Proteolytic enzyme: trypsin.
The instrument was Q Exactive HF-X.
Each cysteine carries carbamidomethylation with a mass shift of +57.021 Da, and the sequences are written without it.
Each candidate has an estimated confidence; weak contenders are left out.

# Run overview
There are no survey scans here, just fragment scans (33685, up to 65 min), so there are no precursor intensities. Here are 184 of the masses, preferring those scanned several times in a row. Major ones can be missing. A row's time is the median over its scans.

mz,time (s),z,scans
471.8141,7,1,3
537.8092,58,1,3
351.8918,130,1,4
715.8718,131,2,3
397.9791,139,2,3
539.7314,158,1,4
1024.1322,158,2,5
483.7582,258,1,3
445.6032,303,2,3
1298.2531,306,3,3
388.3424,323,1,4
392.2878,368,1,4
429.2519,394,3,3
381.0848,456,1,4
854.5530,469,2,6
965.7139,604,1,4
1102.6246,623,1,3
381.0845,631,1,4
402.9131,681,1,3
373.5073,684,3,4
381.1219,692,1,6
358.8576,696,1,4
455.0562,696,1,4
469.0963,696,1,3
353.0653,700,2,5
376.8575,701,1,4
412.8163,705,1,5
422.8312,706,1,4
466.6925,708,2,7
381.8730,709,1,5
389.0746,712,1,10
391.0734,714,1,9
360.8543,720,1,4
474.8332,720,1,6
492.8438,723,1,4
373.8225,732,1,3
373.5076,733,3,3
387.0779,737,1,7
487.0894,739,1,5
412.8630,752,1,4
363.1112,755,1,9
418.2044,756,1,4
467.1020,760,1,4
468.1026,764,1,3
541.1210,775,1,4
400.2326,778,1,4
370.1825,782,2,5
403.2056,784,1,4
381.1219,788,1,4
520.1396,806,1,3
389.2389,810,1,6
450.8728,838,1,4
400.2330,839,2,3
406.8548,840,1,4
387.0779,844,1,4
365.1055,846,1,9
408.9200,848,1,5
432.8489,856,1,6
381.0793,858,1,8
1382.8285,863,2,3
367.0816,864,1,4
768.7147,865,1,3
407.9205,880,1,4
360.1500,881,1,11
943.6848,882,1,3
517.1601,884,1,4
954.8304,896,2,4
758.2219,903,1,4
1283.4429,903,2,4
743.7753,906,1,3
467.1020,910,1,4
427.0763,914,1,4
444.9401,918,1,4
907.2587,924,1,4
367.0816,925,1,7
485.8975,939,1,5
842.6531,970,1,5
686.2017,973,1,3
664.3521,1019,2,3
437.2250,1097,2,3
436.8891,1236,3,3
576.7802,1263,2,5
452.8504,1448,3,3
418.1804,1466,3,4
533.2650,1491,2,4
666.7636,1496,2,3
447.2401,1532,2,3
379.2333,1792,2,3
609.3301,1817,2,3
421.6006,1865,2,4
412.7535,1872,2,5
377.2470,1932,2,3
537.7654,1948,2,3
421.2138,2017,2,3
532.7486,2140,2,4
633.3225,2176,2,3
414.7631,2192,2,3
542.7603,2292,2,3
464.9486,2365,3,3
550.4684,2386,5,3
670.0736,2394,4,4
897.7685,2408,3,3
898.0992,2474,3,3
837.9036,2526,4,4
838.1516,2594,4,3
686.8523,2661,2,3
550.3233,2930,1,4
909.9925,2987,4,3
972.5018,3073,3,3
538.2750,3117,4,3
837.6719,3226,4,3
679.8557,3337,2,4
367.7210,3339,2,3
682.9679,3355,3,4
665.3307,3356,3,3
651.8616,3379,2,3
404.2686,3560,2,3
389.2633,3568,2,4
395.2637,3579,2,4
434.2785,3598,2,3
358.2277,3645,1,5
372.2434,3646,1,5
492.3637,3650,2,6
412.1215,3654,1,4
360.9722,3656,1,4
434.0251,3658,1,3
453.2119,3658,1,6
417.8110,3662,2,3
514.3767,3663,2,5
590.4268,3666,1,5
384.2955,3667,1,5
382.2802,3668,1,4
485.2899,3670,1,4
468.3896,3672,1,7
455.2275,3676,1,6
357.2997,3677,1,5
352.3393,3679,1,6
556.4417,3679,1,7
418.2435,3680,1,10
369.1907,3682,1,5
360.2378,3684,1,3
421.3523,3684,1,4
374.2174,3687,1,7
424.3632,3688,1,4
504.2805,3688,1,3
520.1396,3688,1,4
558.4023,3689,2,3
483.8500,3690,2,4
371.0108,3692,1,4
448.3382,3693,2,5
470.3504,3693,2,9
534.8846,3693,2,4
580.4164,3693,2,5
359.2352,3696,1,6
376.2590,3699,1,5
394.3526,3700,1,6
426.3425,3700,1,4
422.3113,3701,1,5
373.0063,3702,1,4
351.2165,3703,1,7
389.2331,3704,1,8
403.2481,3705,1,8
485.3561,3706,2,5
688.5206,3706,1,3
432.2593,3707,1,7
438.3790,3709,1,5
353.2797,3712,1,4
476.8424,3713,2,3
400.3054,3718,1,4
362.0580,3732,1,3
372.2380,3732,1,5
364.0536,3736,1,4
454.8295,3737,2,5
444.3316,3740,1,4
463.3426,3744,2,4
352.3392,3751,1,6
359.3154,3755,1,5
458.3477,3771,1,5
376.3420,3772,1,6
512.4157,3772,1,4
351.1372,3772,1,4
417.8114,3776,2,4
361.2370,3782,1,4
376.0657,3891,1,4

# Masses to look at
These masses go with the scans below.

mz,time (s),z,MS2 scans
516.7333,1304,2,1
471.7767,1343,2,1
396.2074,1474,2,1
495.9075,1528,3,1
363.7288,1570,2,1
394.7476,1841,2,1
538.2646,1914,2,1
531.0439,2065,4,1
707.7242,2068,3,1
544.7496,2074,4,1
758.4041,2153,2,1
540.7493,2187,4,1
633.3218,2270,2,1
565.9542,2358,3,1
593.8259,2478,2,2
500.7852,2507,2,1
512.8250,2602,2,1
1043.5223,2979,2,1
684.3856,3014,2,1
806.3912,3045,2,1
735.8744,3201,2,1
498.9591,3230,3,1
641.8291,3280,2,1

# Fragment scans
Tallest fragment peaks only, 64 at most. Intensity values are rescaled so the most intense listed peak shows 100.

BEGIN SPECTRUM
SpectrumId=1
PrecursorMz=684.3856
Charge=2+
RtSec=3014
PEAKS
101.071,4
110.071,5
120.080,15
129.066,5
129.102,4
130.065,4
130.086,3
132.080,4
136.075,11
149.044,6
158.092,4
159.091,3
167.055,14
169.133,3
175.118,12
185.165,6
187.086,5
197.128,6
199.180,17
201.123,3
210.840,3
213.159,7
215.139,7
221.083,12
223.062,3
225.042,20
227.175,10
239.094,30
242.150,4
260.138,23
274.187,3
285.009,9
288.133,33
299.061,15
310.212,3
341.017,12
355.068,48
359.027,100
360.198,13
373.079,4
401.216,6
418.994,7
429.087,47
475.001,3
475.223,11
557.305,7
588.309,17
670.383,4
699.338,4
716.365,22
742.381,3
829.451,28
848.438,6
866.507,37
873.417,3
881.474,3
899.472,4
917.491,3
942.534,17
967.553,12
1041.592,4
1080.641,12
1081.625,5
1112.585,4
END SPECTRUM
Fragment matches: 175.118 y1 | 557.305 y5 | 670.383 y6 | 866.507 y8 | 967.553 y9 | 1080.641 y10 | 288.133 b2 | 401.216 b3 | 158.092 y1-NH3 | 260.138 a2 | 310.212 internal PVL | 159.091 W immonium
Peptide: TWLTPVLGPVER
P(correct): 99%
Looks chimeric with: ILTATVDNANVLLQIDNAR (3+, m/z 685.38): 227.175 b2 | 360.198 y3 | 475.223 y4 | 588.309 y5 | 716.365 y6 | 829.451 y7 | 942.534 y8 | 1112.585 b11

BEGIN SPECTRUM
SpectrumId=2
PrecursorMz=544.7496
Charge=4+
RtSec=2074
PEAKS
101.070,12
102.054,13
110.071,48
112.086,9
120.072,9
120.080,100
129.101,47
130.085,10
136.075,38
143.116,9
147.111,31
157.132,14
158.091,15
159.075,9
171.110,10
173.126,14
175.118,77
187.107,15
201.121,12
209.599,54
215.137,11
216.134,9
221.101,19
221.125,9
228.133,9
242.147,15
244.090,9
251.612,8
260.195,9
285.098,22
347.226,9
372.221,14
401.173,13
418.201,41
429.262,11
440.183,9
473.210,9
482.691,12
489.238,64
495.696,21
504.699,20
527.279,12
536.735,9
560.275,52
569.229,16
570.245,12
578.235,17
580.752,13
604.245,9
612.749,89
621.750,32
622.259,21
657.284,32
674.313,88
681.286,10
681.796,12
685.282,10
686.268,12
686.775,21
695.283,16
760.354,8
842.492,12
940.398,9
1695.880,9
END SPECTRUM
Fragment matches: 175.118 y1 | 418.201 y3 | 489.238 y4 | 560.275 y5 | 674.313 y6 | 285.098 b2 | 504.699 b9++ | 578.235 b10++ | 621.750 b11++ | 695.283 b12++ | 158.091 y1-NH3 | 401.173 y3-NH3 | 657.284 y6-NH3 | 221.101 b2-CH4SO | 495.696 b9-H2O++ | 569.229 b10-H2O++ | 612.749 b11-H2O++ | 686.268 b12-H2O++ | 228.133 internal IN | 244.090 internal NE | 473.210 internal SHTF | 102.054 E immonium | 110.071 H immonium | 112.086 R-NH3 immonium | 120.080 F immonium
Peptide: HM[Oxidation]HGFGSHTFSFINAANER
P(correct): 99%

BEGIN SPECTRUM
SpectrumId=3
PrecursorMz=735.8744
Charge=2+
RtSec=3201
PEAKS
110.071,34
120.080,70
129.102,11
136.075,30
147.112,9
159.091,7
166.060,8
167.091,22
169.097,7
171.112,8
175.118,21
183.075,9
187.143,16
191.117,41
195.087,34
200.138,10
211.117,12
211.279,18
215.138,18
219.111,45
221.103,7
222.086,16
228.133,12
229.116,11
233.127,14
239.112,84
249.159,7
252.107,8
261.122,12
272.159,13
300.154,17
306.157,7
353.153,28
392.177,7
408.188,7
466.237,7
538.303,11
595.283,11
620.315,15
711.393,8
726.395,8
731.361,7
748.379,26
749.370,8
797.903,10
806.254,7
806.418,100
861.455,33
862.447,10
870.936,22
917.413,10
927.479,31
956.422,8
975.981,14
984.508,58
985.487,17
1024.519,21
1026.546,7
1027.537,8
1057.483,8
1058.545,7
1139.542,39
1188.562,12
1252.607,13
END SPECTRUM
Fragment matches: 175.118 y1 | 306.157 y2 | 620.315 y5 | 748.379 y6 | 861.455 y7 | 1024.519 y8 | 1139.542 y9 | 219.111 b2 | 191.117 a2 | 392.177 internal IDY | 120.080 F immonium | 136.075 Y immonium
Peptide: AFIDYLQNTVMR
P(correct): 85%
Next best: AFIDYIQNTVMR, probability 15%

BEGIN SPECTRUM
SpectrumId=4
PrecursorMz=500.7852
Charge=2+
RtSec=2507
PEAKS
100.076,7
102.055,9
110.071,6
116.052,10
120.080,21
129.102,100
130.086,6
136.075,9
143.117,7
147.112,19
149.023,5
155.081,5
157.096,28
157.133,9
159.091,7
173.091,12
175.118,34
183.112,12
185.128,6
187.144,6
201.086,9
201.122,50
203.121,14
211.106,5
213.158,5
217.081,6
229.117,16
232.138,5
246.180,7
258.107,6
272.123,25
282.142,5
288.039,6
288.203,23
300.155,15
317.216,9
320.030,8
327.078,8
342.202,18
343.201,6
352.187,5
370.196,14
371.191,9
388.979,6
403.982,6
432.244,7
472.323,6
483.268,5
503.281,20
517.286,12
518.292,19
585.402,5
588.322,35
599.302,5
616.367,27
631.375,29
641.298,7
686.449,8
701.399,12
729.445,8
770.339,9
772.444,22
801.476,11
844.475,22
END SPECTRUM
Fragment matches: 175.118 y1 | 232.138 y2 | 517.286 y4 | 588.322 y5 | 701.399 y6 | 772.444 y7 | 229.117 b2 | 300.155 b3 | 211.106 b2-H2O | 282.142 b3-H2O | 102.055 a1 | 201.122 a2 | 159.091 W immonium
Peptide: EVAIAWVGR
P(correct): 90%

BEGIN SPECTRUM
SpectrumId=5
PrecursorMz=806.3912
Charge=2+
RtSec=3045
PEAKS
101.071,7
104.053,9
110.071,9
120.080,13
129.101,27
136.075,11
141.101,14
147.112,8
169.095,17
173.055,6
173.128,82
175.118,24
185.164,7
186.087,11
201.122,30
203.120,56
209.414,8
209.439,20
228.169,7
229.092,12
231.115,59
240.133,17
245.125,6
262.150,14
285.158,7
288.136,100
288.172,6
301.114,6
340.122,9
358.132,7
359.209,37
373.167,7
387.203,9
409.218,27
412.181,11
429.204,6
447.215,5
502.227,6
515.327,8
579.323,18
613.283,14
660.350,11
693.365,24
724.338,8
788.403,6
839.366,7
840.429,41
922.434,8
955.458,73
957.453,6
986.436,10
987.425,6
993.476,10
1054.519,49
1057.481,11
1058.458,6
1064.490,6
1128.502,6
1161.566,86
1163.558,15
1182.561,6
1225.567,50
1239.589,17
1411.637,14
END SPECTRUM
Fragment matches: 175.118 y1 | 262.150 y2 | 409.218 y3 | 579.323 y5 | 693.365 y6 | 840.429 y7 | 955.458 y8 | 1054.519 y9 | 1239.589 y11 | 1411.637 y13 | 201.122 b2 | 373.167 b4 | 245.125 y2-NH3 | 240.133 b3-H2O | 412.181 b5-H2O | 173.128 a2 | 301.114 internal DGQ | 358.132 internal GDGQ | 101.071 Q immonium | 120.080 F immonium
Peptide: SLGDGQVDFNGIFSR
P(correct): 99%

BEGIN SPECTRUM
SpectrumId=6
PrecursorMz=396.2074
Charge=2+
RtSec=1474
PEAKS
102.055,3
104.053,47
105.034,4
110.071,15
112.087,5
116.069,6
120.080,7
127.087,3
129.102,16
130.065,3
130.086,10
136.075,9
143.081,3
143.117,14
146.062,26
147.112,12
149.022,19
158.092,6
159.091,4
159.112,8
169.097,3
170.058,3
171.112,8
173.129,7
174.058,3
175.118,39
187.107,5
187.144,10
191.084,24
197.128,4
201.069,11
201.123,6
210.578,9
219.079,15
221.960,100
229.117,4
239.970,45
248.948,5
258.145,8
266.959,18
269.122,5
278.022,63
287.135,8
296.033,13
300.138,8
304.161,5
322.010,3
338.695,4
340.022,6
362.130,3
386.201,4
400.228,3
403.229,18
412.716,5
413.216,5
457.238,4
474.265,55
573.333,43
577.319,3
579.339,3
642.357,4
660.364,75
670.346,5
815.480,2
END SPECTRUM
Fragment matches: 175.118 y1 | 304.161 y2 | 403.229 y3 | 474.265 y4 | 573.333 y5 | 660.364 y6 | 219.079 b2 | 158.092 y1-NH3 | 287.135 y2-NH3 | 386.201 y3-NH3 | 457.238 y4-NH3 | 642.357 y6-H2O | 201.069 b2-H2O | 300.138 b3-H2O | 191.084 a2 | 143.117 internal VA-CO | 159.112 internal SV-CO | 169.097 internal SV-H2O | 171.112 internal VA | 187.107 internal SV | 201.123 internal VE-CO | 229.117 internal VE | 258.145 internal SVA | 102.055 E immonium | 104.053 M immonium | 112.087 R-NH3 immonium
Peptide: MSVAVER
P(correct): 99%

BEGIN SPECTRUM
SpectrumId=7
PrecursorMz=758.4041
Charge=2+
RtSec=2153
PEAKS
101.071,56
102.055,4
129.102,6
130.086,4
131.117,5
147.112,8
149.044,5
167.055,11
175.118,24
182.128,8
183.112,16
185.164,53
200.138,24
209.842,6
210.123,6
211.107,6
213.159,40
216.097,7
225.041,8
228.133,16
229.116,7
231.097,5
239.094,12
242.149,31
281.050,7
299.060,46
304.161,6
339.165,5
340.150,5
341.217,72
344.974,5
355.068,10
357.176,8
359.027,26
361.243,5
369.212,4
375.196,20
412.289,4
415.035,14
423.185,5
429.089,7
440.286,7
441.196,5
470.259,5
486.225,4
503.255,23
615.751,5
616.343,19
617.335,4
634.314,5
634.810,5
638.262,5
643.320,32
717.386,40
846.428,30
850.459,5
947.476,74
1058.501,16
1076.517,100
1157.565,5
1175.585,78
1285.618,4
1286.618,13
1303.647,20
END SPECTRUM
Fragment matches: 175.118 y1 | 304.161 y2 | 375.196 y3 | 503.255 y4 | 616.343 y5 | 717.386 y6 | 846.428 y7 | 947.476 y8 | 1076.517 y9 | 1175.585 y10 | 1303.647 y11 | 213.159 b2 | 341.217 b3 | 440.286 b4 | 486.225 y4-NH3 | 1058.501 y9-H2O | 1157.565 y10-H2O | 1286.618 y11-NH3 | 643.320 y11-H2O++ | 185.164 a2 | 412.289 a4 | 200.138 internal QV-CO | 211.107 internal VE-H2O | 228.133 internal QV | 229.116 internal VE | 231.097 internal ET | 242.149 internal LQ | 339.165 internal QVE-H2O | 357.176 internal QVE | 470.259 internal LQVE | 101.071 Q immonium | 102.055 E immonium
Peptide: VLQVETETLQAER
P(correct): 99%

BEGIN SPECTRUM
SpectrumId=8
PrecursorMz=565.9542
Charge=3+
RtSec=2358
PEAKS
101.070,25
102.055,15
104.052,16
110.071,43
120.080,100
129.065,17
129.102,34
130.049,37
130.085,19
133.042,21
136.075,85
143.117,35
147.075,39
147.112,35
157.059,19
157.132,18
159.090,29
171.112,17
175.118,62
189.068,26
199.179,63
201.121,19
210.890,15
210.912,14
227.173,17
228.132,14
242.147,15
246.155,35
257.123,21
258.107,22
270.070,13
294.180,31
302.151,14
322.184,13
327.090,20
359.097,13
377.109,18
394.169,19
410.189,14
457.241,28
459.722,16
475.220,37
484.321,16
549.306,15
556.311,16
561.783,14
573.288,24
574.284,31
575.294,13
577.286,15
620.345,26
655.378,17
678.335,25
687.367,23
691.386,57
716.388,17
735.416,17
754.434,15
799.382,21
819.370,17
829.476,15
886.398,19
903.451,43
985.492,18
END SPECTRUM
Fragment matches: 147.075 y1 | 819.370 b7 | 410.189 b7++ | 459.722 b8++ | 573.288 b10++ | 129.065 y1-H2O | 130.049 y1-NH3 | 257.123 y2-H2O | 258.107 y2-NH3 | 101.070 Q immonium | 110.071 H immonium | 136.075 Y immonium
Peptide: TTNHHDIVLNYLQQ
P(correct): 90%

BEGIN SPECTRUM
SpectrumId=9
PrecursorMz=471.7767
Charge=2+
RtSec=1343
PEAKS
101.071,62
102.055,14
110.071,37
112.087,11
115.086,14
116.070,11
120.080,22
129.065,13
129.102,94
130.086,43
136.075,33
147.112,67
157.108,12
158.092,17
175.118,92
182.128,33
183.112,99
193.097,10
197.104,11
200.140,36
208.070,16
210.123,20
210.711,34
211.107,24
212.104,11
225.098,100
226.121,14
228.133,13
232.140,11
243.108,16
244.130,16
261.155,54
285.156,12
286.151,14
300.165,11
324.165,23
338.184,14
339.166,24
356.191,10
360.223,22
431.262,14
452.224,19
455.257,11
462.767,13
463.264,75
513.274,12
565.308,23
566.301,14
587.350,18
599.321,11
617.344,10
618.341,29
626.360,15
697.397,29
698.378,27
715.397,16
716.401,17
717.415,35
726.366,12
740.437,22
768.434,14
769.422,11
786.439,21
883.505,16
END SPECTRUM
Fragment matches: 175.118 y1 | 786.439 y7 | 513.274 b4 | 626.360 b5 | 697.397 b6 | 768.434 b7 | 157.108 y1-H2O | 158.092 y1-NH3 | 300.165 y3-NH3 | 769.422 y7-NH3 | 740.437 a7 | 462.767 precursor-H2O++ | 463.264 precursor-NH3++ | 102.055 E immonium | 112.087 R-NH3 immonium
Peptide: RNELLAAR
P(correct): 90%
Next best: QVQNLVNK, probability 5%

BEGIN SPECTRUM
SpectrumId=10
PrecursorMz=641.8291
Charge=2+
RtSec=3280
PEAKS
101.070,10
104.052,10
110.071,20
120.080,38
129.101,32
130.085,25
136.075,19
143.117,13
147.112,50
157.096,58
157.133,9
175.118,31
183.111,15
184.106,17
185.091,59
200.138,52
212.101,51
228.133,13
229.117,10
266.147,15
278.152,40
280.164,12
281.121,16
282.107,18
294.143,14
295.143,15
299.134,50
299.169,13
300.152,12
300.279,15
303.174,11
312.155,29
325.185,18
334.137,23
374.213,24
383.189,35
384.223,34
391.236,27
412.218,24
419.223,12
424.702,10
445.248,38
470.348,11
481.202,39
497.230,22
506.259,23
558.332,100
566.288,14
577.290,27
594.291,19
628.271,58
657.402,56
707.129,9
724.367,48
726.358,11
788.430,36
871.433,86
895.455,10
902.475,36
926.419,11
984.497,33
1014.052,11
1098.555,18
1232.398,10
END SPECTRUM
Fragment matches: 147.112 y1 | 278.152 y2 | 391.236 y3 | 506.259 y4 | 577.290 y5 | 724.367 y6 | 871.433 y7 | 1098.555 y9 | 185.091 b2 | 299.134 b3 | 412.218 b4 | 129.101 y1-H2O | 130.085 y1-NH3 | 374.213 y3-NH3 | 281.121 b3-H2O | 282.107 b3-NH3 | 157.096 a2 | 384.223 a4 | 300.152 internal ADI | 325.185 internal PNI | 334.137 internal FAD | 481.202 internal FFAD | 104.052 M immonium | 120.080 F immonium
Peptide: SPNIFFADIMK
P(correct): 99%

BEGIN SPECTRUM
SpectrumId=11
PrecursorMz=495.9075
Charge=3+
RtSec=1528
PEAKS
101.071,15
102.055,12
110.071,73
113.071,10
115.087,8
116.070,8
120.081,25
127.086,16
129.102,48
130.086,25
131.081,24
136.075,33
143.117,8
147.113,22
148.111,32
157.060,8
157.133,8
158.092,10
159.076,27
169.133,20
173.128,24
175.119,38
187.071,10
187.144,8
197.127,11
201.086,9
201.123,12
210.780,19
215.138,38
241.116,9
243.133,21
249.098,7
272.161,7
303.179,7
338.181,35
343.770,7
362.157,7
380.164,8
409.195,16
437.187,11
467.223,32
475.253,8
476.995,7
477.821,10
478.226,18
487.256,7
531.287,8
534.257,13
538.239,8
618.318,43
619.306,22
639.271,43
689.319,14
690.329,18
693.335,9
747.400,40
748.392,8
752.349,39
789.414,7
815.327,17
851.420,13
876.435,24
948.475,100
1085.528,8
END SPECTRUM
Fragment matches: 175.119 y1 | 338.181 y2 | 467.223 y3 | 639.271 y5 | 752.349 y6 | 851.420 y7 | 948.475 y8 | 1085.528 y9 | 159.076 b2 | 538.239 b5 | 158.092 y1-NH3 | 131.081 a2 | 380.164 internal NQH | 437.187 internal GNQH | 101.071 Q immonium | 102.055 E immonium | 110.071 H immonium | 136.075 Y immonium
Peptide: TGNQHPVLGDEYR
P(correct): 99%

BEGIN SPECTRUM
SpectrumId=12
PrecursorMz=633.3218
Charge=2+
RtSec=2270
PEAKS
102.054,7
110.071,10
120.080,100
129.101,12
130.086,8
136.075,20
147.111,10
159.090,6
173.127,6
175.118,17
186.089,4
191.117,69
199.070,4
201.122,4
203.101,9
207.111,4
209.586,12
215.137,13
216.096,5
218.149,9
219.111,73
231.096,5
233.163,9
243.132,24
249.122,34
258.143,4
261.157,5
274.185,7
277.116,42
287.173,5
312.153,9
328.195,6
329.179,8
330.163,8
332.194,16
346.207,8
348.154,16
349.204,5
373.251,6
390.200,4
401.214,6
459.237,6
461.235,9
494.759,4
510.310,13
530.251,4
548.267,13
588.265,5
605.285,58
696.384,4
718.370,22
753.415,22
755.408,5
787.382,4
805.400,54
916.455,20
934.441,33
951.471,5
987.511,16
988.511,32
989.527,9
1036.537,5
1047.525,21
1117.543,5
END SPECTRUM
Fragment matches: 147.111 y1 | 218.149 y2 | 346.207 y3 | 605.285 y6 | 934.441 y9 | 1047.525 y10 | 219.111 b2 | 332.194 b3 | 461.235 b4 | 548.267 b5 | 718.370 b7 | 805.400 b8 | 129.101 y1-H2O | 130.086 y1-NH3 | 201.122 y2-NH3 | 328.195 y3-H2O | 329.179 y3-NH3 | 588.265 y6-NH3 | 787.382 y8-H2O | 191.117 a2 | 215.137 internal LE-CO | 233.163 internal FL-CO | 243.132 internal LE | 258.143 internal SIG | 261.157 internal FL | 312.153 internal LES-H2O | 330.163 internal LES | 390.200 internal FLE | 102.054 E immonium | 120.080 F immonium
Peptide: AFLESIGSDQAK
P(correct): 99%
Looks chimeric with: FEAYGWHVVR (2+, m/z 632.32): 175.118 y1 | 274.185 y2 | 277.116 b2 | 348.154 b3 | 373.251 y3 | 510.310 y4 | 696.384 y5 | 753.415 y6 | 987.511 y8

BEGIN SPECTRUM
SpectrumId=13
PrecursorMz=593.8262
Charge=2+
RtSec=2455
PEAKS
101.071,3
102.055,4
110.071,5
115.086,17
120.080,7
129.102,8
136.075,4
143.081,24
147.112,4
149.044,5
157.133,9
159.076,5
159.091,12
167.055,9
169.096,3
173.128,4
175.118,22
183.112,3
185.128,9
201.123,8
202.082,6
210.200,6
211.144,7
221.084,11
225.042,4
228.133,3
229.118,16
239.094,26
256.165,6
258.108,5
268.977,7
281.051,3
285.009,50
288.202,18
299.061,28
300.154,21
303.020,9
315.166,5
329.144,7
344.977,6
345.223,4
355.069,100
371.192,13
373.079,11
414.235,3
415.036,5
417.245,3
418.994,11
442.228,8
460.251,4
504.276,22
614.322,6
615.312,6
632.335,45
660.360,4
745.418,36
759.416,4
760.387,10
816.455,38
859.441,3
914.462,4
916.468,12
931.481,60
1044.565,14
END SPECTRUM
Fragment matches: 175.118 y1 | 288.202 y2 | 417.245 y3 | 504.276 y4 | 632.335 y5 | 745.418 y6 | 816.455 y7 | 931.481 y8 | 1044.565 y9 | 143.081 b2 | 256.165 b3 | 371.192 b4 | 442.228 b5 | 614.322 y5-H2O | 615.312 y5-NH3 | 914.462 y8-NH3 | 115.086 a2 | 414.235 a5 | 157.133 internal AL-CO | 185.128 internal AL | 201.123 internal LD-CO | 229.118 internal LD | 300.154 internal ALD | 101.071 Q immonium | 102.055 E immonium
Peptide: AALDALQSEIR
P(correct): 99%

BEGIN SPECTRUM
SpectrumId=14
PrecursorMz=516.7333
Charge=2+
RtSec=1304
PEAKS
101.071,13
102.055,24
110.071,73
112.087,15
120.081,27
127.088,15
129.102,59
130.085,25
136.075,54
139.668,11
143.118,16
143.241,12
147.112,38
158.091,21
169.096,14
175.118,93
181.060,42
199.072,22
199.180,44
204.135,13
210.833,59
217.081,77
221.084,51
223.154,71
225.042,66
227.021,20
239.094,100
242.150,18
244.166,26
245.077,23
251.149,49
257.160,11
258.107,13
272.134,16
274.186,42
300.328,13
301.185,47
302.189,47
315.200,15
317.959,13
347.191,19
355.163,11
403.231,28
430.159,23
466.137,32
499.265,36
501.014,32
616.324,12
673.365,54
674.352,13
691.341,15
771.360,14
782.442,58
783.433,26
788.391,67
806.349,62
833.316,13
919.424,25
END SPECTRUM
Fragment matches: 175.118 y1 | 274.186 y2 | 403.231 y3 | 673.365 y6 | 788.391 y7 | 245.077 b2 | 158.091 y1-NH3 | 257.160 y2-NH3 | 771.360 y7-NH3 | 217.081 a2 | 102.055 E immonium | 112.087 R-NH3 immonium
Peptide: DEDGNVEVR
P(correct): 80%

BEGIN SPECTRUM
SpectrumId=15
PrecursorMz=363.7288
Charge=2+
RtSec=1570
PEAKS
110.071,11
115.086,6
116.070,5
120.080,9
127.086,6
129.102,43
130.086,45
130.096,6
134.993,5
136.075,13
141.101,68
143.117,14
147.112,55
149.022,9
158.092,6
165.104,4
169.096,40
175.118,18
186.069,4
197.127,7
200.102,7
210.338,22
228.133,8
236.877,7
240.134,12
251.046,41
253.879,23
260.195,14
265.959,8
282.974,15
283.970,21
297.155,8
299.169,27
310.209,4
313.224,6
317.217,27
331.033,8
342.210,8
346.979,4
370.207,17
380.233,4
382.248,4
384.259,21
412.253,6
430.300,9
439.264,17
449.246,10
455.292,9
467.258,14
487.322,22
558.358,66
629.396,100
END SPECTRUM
Fragment matches: 147.112 y1 | 260.195 y2 | 317.217 y3 | 430.300 y4 | 487.322 y5 | 558.358 y6 | 629.396 y7 | 169.096 b2 | 240.134 b3 | 297.155 b4 | 467.258 b6 | 129.102 y1-H2O | 130.086 y1-NH3 | 449.246 b6-H2O | 141.101 a2 | 439.264 a6 | 200.102 internal AAG | 228.133 internal GLG | 299.169 internal AGLG
Peptide: PAAGLGIK
P(correct): 99%

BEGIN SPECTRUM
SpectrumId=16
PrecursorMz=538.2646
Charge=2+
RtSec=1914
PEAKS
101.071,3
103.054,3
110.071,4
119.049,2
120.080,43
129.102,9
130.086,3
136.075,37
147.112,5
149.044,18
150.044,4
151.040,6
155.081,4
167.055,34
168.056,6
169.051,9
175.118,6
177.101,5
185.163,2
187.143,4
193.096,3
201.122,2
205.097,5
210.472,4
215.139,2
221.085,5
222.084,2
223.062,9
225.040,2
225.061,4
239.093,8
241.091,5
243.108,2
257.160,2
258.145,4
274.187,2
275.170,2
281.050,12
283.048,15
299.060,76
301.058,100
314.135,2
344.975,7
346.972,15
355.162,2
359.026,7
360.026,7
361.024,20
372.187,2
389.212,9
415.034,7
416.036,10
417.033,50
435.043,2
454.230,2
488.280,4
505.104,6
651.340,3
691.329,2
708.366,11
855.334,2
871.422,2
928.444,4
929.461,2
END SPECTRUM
Fragment matches: 147.112 y1 | 275.170 y2 | 389.212 y3 | 488.280 y4 | 651.340 y5 | 708.366 y6 | 871.422 y7 | 928.444 y8 | 205.097 b2 | 129.102 y1-H2O | 130.086 y1-NH3 | 257.160 y2-H2O | 258.145 y2-NH3 | 372.187 y3-NH3 | 691.329 y6-NH3 | 177.101 a2 | 101.071 Q immonium | 120.080 F immonium | 136.075 Y immonium
Peptide: FGYGYVNQK
P(correct): 99%

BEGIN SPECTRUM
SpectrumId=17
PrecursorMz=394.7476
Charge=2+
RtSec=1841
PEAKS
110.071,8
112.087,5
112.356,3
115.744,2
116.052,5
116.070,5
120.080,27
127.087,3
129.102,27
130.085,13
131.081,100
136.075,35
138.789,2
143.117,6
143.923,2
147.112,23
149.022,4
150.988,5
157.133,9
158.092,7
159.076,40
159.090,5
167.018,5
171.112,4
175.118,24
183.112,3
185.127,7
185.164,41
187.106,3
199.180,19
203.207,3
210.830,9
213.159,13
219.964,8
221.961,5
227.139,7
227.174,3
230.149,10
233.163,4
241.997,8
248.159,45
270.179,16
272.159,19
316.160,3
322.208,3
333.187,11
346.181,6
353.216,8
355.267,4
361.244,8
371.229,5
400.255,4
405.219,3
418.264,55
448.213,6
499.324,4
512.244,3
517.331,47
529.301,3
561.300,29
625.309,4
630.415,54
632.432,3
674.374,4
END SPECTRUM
Fragment matches: 147.112 y1 | 248.159 y2 | 361.244 y3 | 418.264 y4 | 517.331 y5 | 630.415 y6 | 159.076 b2 | 272.159 b3 | 371.229 b4 | 129.102 y1-H2O | 130.085 y1-NH3 | 230.149 y2-H2O | 400.255 y4-H2O | 499.324 y5-H2O | 353.216 b4-H2O | 131.081 a2 | 143.117 internal GL-CO | 157.133 internal AL-CO | 171.112 internal GL | 185.127 internal AL | 185.164 internal LV-CO | 213.159 internal LV | 270.179 internal LVG
Peptide: SALVGLTK
P(correct): 99%

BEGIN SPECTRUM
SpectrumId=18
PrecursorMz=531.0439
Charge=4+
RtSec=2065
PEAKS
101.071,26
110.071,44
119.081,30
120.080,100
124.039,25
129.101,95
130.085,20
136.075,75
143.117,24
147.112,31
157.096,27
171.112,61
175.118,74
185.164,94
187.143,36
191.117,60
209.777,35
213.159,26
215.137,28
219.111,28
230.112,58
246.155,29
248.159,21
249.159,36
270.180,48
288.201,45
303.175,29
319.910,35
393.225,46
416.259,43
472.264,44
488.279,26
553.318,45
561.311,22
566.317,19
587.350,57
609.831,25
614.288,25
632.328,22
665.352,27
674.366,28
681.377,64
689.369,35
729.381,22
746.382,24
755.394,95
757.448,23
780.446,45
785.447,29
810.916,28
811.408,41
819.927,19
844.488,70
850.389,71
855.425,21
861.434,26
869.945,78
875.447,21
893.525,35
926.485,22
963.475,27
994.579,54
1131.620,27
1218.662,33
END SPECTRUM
Fragment matches: 175.118 y1 | 303.175 y2 | 416.259 y3 | 553.318 y4 | 681.377 y5 | 780.446 y6 | 893.525 y7 | 994.579 y8 | 1131.620 y9 | 566.317 y9++ | 1218.662 y10 | 609.831 y10++ | 755.394 y12++ | 869.945 y14++ | 926.485 y15++ | 171.112 b2 | 270.180 b3 | 665.352 y11-NH3++ | 746.382 y12-H2O++ | 810.916 y13-NH3++ | 861.434 y14-NH3++ | 143.117 a2 | 129.101 internal GV-CO | 157.096 internal GV | 185.164 internal VI-CO | 187.143 internal IT-CO | 213.159 internal VI | 215.137 internal IT | 230.112 internal TQ | 101.071 Q immonium | 110.071 H immonium | 136.075 Y immonium
Peptide: IGVITQYQSHTLVQHIQR
P(correct): 99%
Looks chimeric with: AFSGIVAGNVK (2+, m/z 531.80): 147.112 y1 | 219.111 b2 | 488.279 y5 | 587.350 y6 | 757.448 y8 | 844.488 y9

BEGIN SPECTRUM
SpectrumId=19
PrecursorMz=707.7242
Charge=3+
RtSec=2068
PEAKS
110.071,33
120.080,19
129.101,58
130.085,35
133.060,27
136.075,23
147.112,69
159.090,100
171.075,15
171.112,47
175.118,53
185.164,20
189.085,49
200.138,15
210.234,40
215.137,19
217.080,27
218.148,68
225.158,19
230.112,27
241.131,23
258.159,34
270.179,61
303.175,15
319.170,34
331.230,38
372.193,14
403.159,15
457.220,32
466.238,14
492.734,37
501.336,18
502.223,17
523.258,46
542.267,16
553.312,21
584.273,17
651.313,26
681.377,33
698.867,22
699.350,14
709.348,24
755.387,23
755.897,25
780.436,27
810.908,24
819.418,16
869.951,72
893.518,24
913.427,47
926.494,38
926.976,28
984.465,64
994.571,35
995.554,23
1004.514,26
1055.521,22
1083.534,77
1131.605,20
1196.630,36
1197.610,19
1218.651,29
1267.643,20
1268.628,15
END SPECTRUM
Same neutral mass as scan 18, at another charge and at about the same time. Recurring here: that scan's y5, y6, y7, y8, y10, y12++, y14++ and y15++.
Fragment matches: 175.118 y1 | 303.175 y2 | 553.312 y4 | 681.377 y5 | 780.436 y6 | 893.518 y7 | 994.571 y8 | 1218.651 y10 | 755.387 y12++ | 819.418 y13++ | 869.951 y14++ | 926.494 y15++ | 1004.514 y17++ | 171.112 b2 | 270.179 b3 | 810.908 y13-NH3++ | 995.554 y17-H2O++ | 110.071 H immonium | 136.075 Y immonium
Peptide: IGVITQYQSHTLVQHIQR
P(correct): 99%

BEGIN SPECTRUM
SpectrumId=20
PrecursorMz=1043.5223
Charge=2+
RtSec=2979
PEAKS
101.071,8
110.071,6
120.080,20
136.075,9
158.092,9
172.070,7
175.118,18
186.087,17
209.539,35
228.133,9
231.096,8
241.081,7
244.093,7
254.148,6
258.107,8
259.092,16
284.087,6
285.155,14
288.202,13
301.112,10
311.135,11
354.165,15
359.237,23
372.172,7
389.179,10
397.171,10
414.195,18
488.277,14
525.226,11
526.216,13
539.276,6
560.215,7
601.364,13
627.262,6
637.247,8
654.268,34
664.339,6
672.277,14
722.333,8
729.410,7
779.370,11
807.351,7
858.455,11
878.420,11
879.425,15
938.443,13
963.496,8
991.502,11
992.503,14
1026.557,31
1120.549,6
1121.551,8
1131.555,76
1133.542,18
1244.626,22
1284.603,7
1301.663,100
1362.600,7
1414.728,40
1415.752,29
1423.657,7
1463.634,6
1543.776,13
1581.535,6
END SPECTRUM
Fragment matches: 175.118 y1 | 288.202 y2 | 359.237 y3 | 488.277 y4 | 601.364 y5 | 729.410 y6 | 858.455 y7 | 1131.555 y10 | 1244.626 y11 | 1301.663 y12 | 1414.728 y13 | 1543.776 y14 | 259.092 b2 | 372.172 b3 | 672.277 b6 | 158.092 y1-NH3 | 241.081 b2-H2O | 354.165 b3-H2O | 525.226 b5-H2O | 526.216 b5-NH3 | 654.268 b6-H2O | 938.443 b9-NH3 | 231.096 a2 | 172.070 internal GN | 244.093 internal NE | 258.107 internal EQ | 285.155 internal LGN | 301.112 internal GNE | 414.195 internal ELGN | 101.071 Q immonium
Peptide: EELGNELGLSGEEQLEALR
P(correct): 99%

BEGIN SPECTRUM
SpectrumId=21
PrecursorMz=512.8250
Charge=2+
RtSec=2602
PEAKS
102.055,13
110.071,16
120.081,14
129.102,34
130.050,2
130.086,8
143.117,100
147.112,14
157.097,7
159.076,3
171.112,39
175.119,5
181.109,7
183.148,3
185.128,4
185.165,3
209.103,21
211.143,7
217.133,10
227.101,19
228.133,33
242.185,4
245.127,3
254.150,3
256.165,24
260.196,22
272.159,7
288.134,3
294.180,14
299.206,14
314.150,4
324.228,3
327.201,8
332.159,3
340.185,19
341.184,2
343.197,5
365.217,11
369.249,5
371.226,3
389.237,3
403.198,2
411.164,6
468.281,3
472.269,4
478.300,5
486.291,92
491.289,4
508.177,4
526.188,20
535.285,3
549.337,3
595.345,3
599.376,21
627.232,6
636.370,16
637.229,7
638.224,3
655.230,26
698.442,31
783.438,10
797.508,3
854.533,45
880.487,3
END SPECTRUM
Fragment matches: 147.112 y1 | 260.196 y2 | 389.237 y3 | 486.291 y4 | 599.376 y5 | 698.442 y6 | 797.508 y7 | 854.533 y8 | 171.112 b2 | 228.133 b3 | 327.201 b4 | 129.102 y1-H2O | 130.086 y1-NH3 | 242.185 y2-H2O | 371.226 y3-H2O | 468.281 y4-H2O | 143.117 a2 | 299.206 a4 | 157.097 internal VG | 183.148 internal LP-CO | 211.143 internal LP | 227.101 internal PE | 256.165 internal VGV | 340.185 internal LPE | 369.249 internal GVVL | 102.055 E immonium
Peptide: AVGVVLPELK
P(correct): 99%
Looks chimeric with: HASDDEPFSALAFK (3+, m/z 512.24): 209.103 b2 | 294.180 y2 | 365.217 y3 | 411.164 b4 | 478.300 y4 | 526.188 b5 | 549.337 y5 | 636.370 y6 | 655.230 b6 | 783.438 y7 | 880.487 y8

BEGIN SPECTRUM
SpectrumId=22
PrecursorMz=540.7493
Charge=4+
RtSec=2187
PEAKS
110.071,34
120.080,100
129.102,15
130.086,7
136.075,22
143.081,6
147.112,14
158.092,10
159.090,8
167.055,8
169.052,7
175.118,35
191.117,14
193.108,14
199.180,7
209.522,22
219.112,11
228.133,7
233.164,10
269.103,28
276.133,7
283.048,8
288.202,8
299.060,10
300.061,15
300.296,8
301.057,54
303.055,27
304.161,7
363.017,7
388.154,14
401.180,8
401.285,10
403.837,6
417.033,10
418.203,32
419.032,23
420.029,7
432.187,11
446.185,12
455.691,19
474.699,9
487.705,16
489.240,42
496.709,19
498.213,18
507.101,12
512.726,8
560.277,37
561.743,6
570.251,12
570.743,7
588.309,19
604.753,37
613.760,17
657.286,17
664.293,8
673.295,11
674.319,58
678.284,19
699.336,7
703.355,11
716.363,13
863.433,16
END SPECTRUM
Relative to scan 2, this peptide measures about 16.00 Da lighter. Recurring here: that scan's y1, y3, y4, y5 and y6. Moved by the same mass, divided by the ion's charge: scan 2's b2 to 269.103, b9++ to 496.709, b11++ to 613.760.
Fragment matches: 175.118 y1 | 304.161 y2 | 418.203 y3 | 489.240 y4 | 560.277 y5 | 674.319 y6 | 269.103 b2 | 446.185 b8++ | 496.709 b9++ | 613.760 b11++ | 158.092 y1-NH3 | 401.180 y3-NH3 | 388.154 b3-H2O | 487.705 b9-H2O++ | 604.753 b11-H2O++ | 678.284 b12-H2O++ | 143.081 internal AA | 228.133 internal IN | 110.071 H immonium | 120.080 F immonium
Peptide: HMHGFGSHTFSFINAANER
P(correct): 99%

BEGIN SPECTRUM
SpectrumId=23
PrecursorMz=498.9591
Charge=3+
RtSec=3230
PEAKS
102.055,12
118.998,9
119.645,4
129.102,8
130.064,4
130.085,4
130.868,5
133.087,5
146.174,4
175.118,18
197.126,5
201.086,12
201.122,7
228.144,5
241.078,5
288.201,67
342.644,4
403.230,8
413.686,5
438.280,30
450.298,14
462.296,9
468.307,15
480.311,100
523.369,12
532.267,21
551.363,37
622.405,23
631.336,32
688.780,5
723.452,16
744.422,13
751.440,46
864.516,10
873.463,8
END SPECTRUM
Fragment matches: 175.118 y1 | 288.201 y2 | 403.230 y3 | 532.267 y4 | 631.336 y5 | 744.422 y6 | 873.463 y7 | 228.144 b2 | 438.280 b4 | 551.363 b5 | 622.405 b6 | 751.440 b7 | 864.516 b8 | 523.369 a5 | 723.452 a7 | 201.086 internal AE | 102.055 E immonium
Peptide: RAPLLAELVEDIR
P(correct): 99%

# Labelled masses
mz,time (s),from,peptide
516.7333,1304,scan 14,DEDGNVEVR (uncertain)
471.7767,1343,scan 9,RNELLAAR
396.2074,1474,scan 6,MSVAVER
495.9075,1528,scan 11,TGNQHPVLGDEYR
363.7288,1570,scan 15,PAAGLGIK
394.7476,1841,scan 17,SALVGLTK
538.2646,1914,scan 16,FGYGYVNQK
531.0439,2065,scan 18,IGVITQYQSHTLVQHIQR
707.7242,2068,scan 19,IGVITQYQSHTLVQHIQR
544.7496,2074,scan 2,HM[Oxidation]HGFGSHTFSFINAANER
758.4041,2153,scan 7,VLQVETETLQAER
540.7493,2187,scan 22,HMHGFGSHTFSFINAANER
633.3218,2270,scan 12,AFLESIGSDQAK
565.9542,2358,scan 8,TTNHHDIVLNYLQQ
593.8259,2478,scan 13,AALDALQSEIR
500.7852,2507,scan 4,EVAIAWVGR
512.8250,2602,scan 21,AVGVVLPELK
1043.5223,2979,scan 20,EELGNELGLSGEEQLEALR
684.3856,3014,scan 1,TWLTPVLGPVER
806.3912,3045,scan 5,SLGDGQVDFNGIFSR
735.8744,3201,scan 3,AFIDYLQNTVMR
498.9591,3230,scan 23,RAPLLAELVEDIR
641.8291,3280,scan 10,SPNIFFADIMK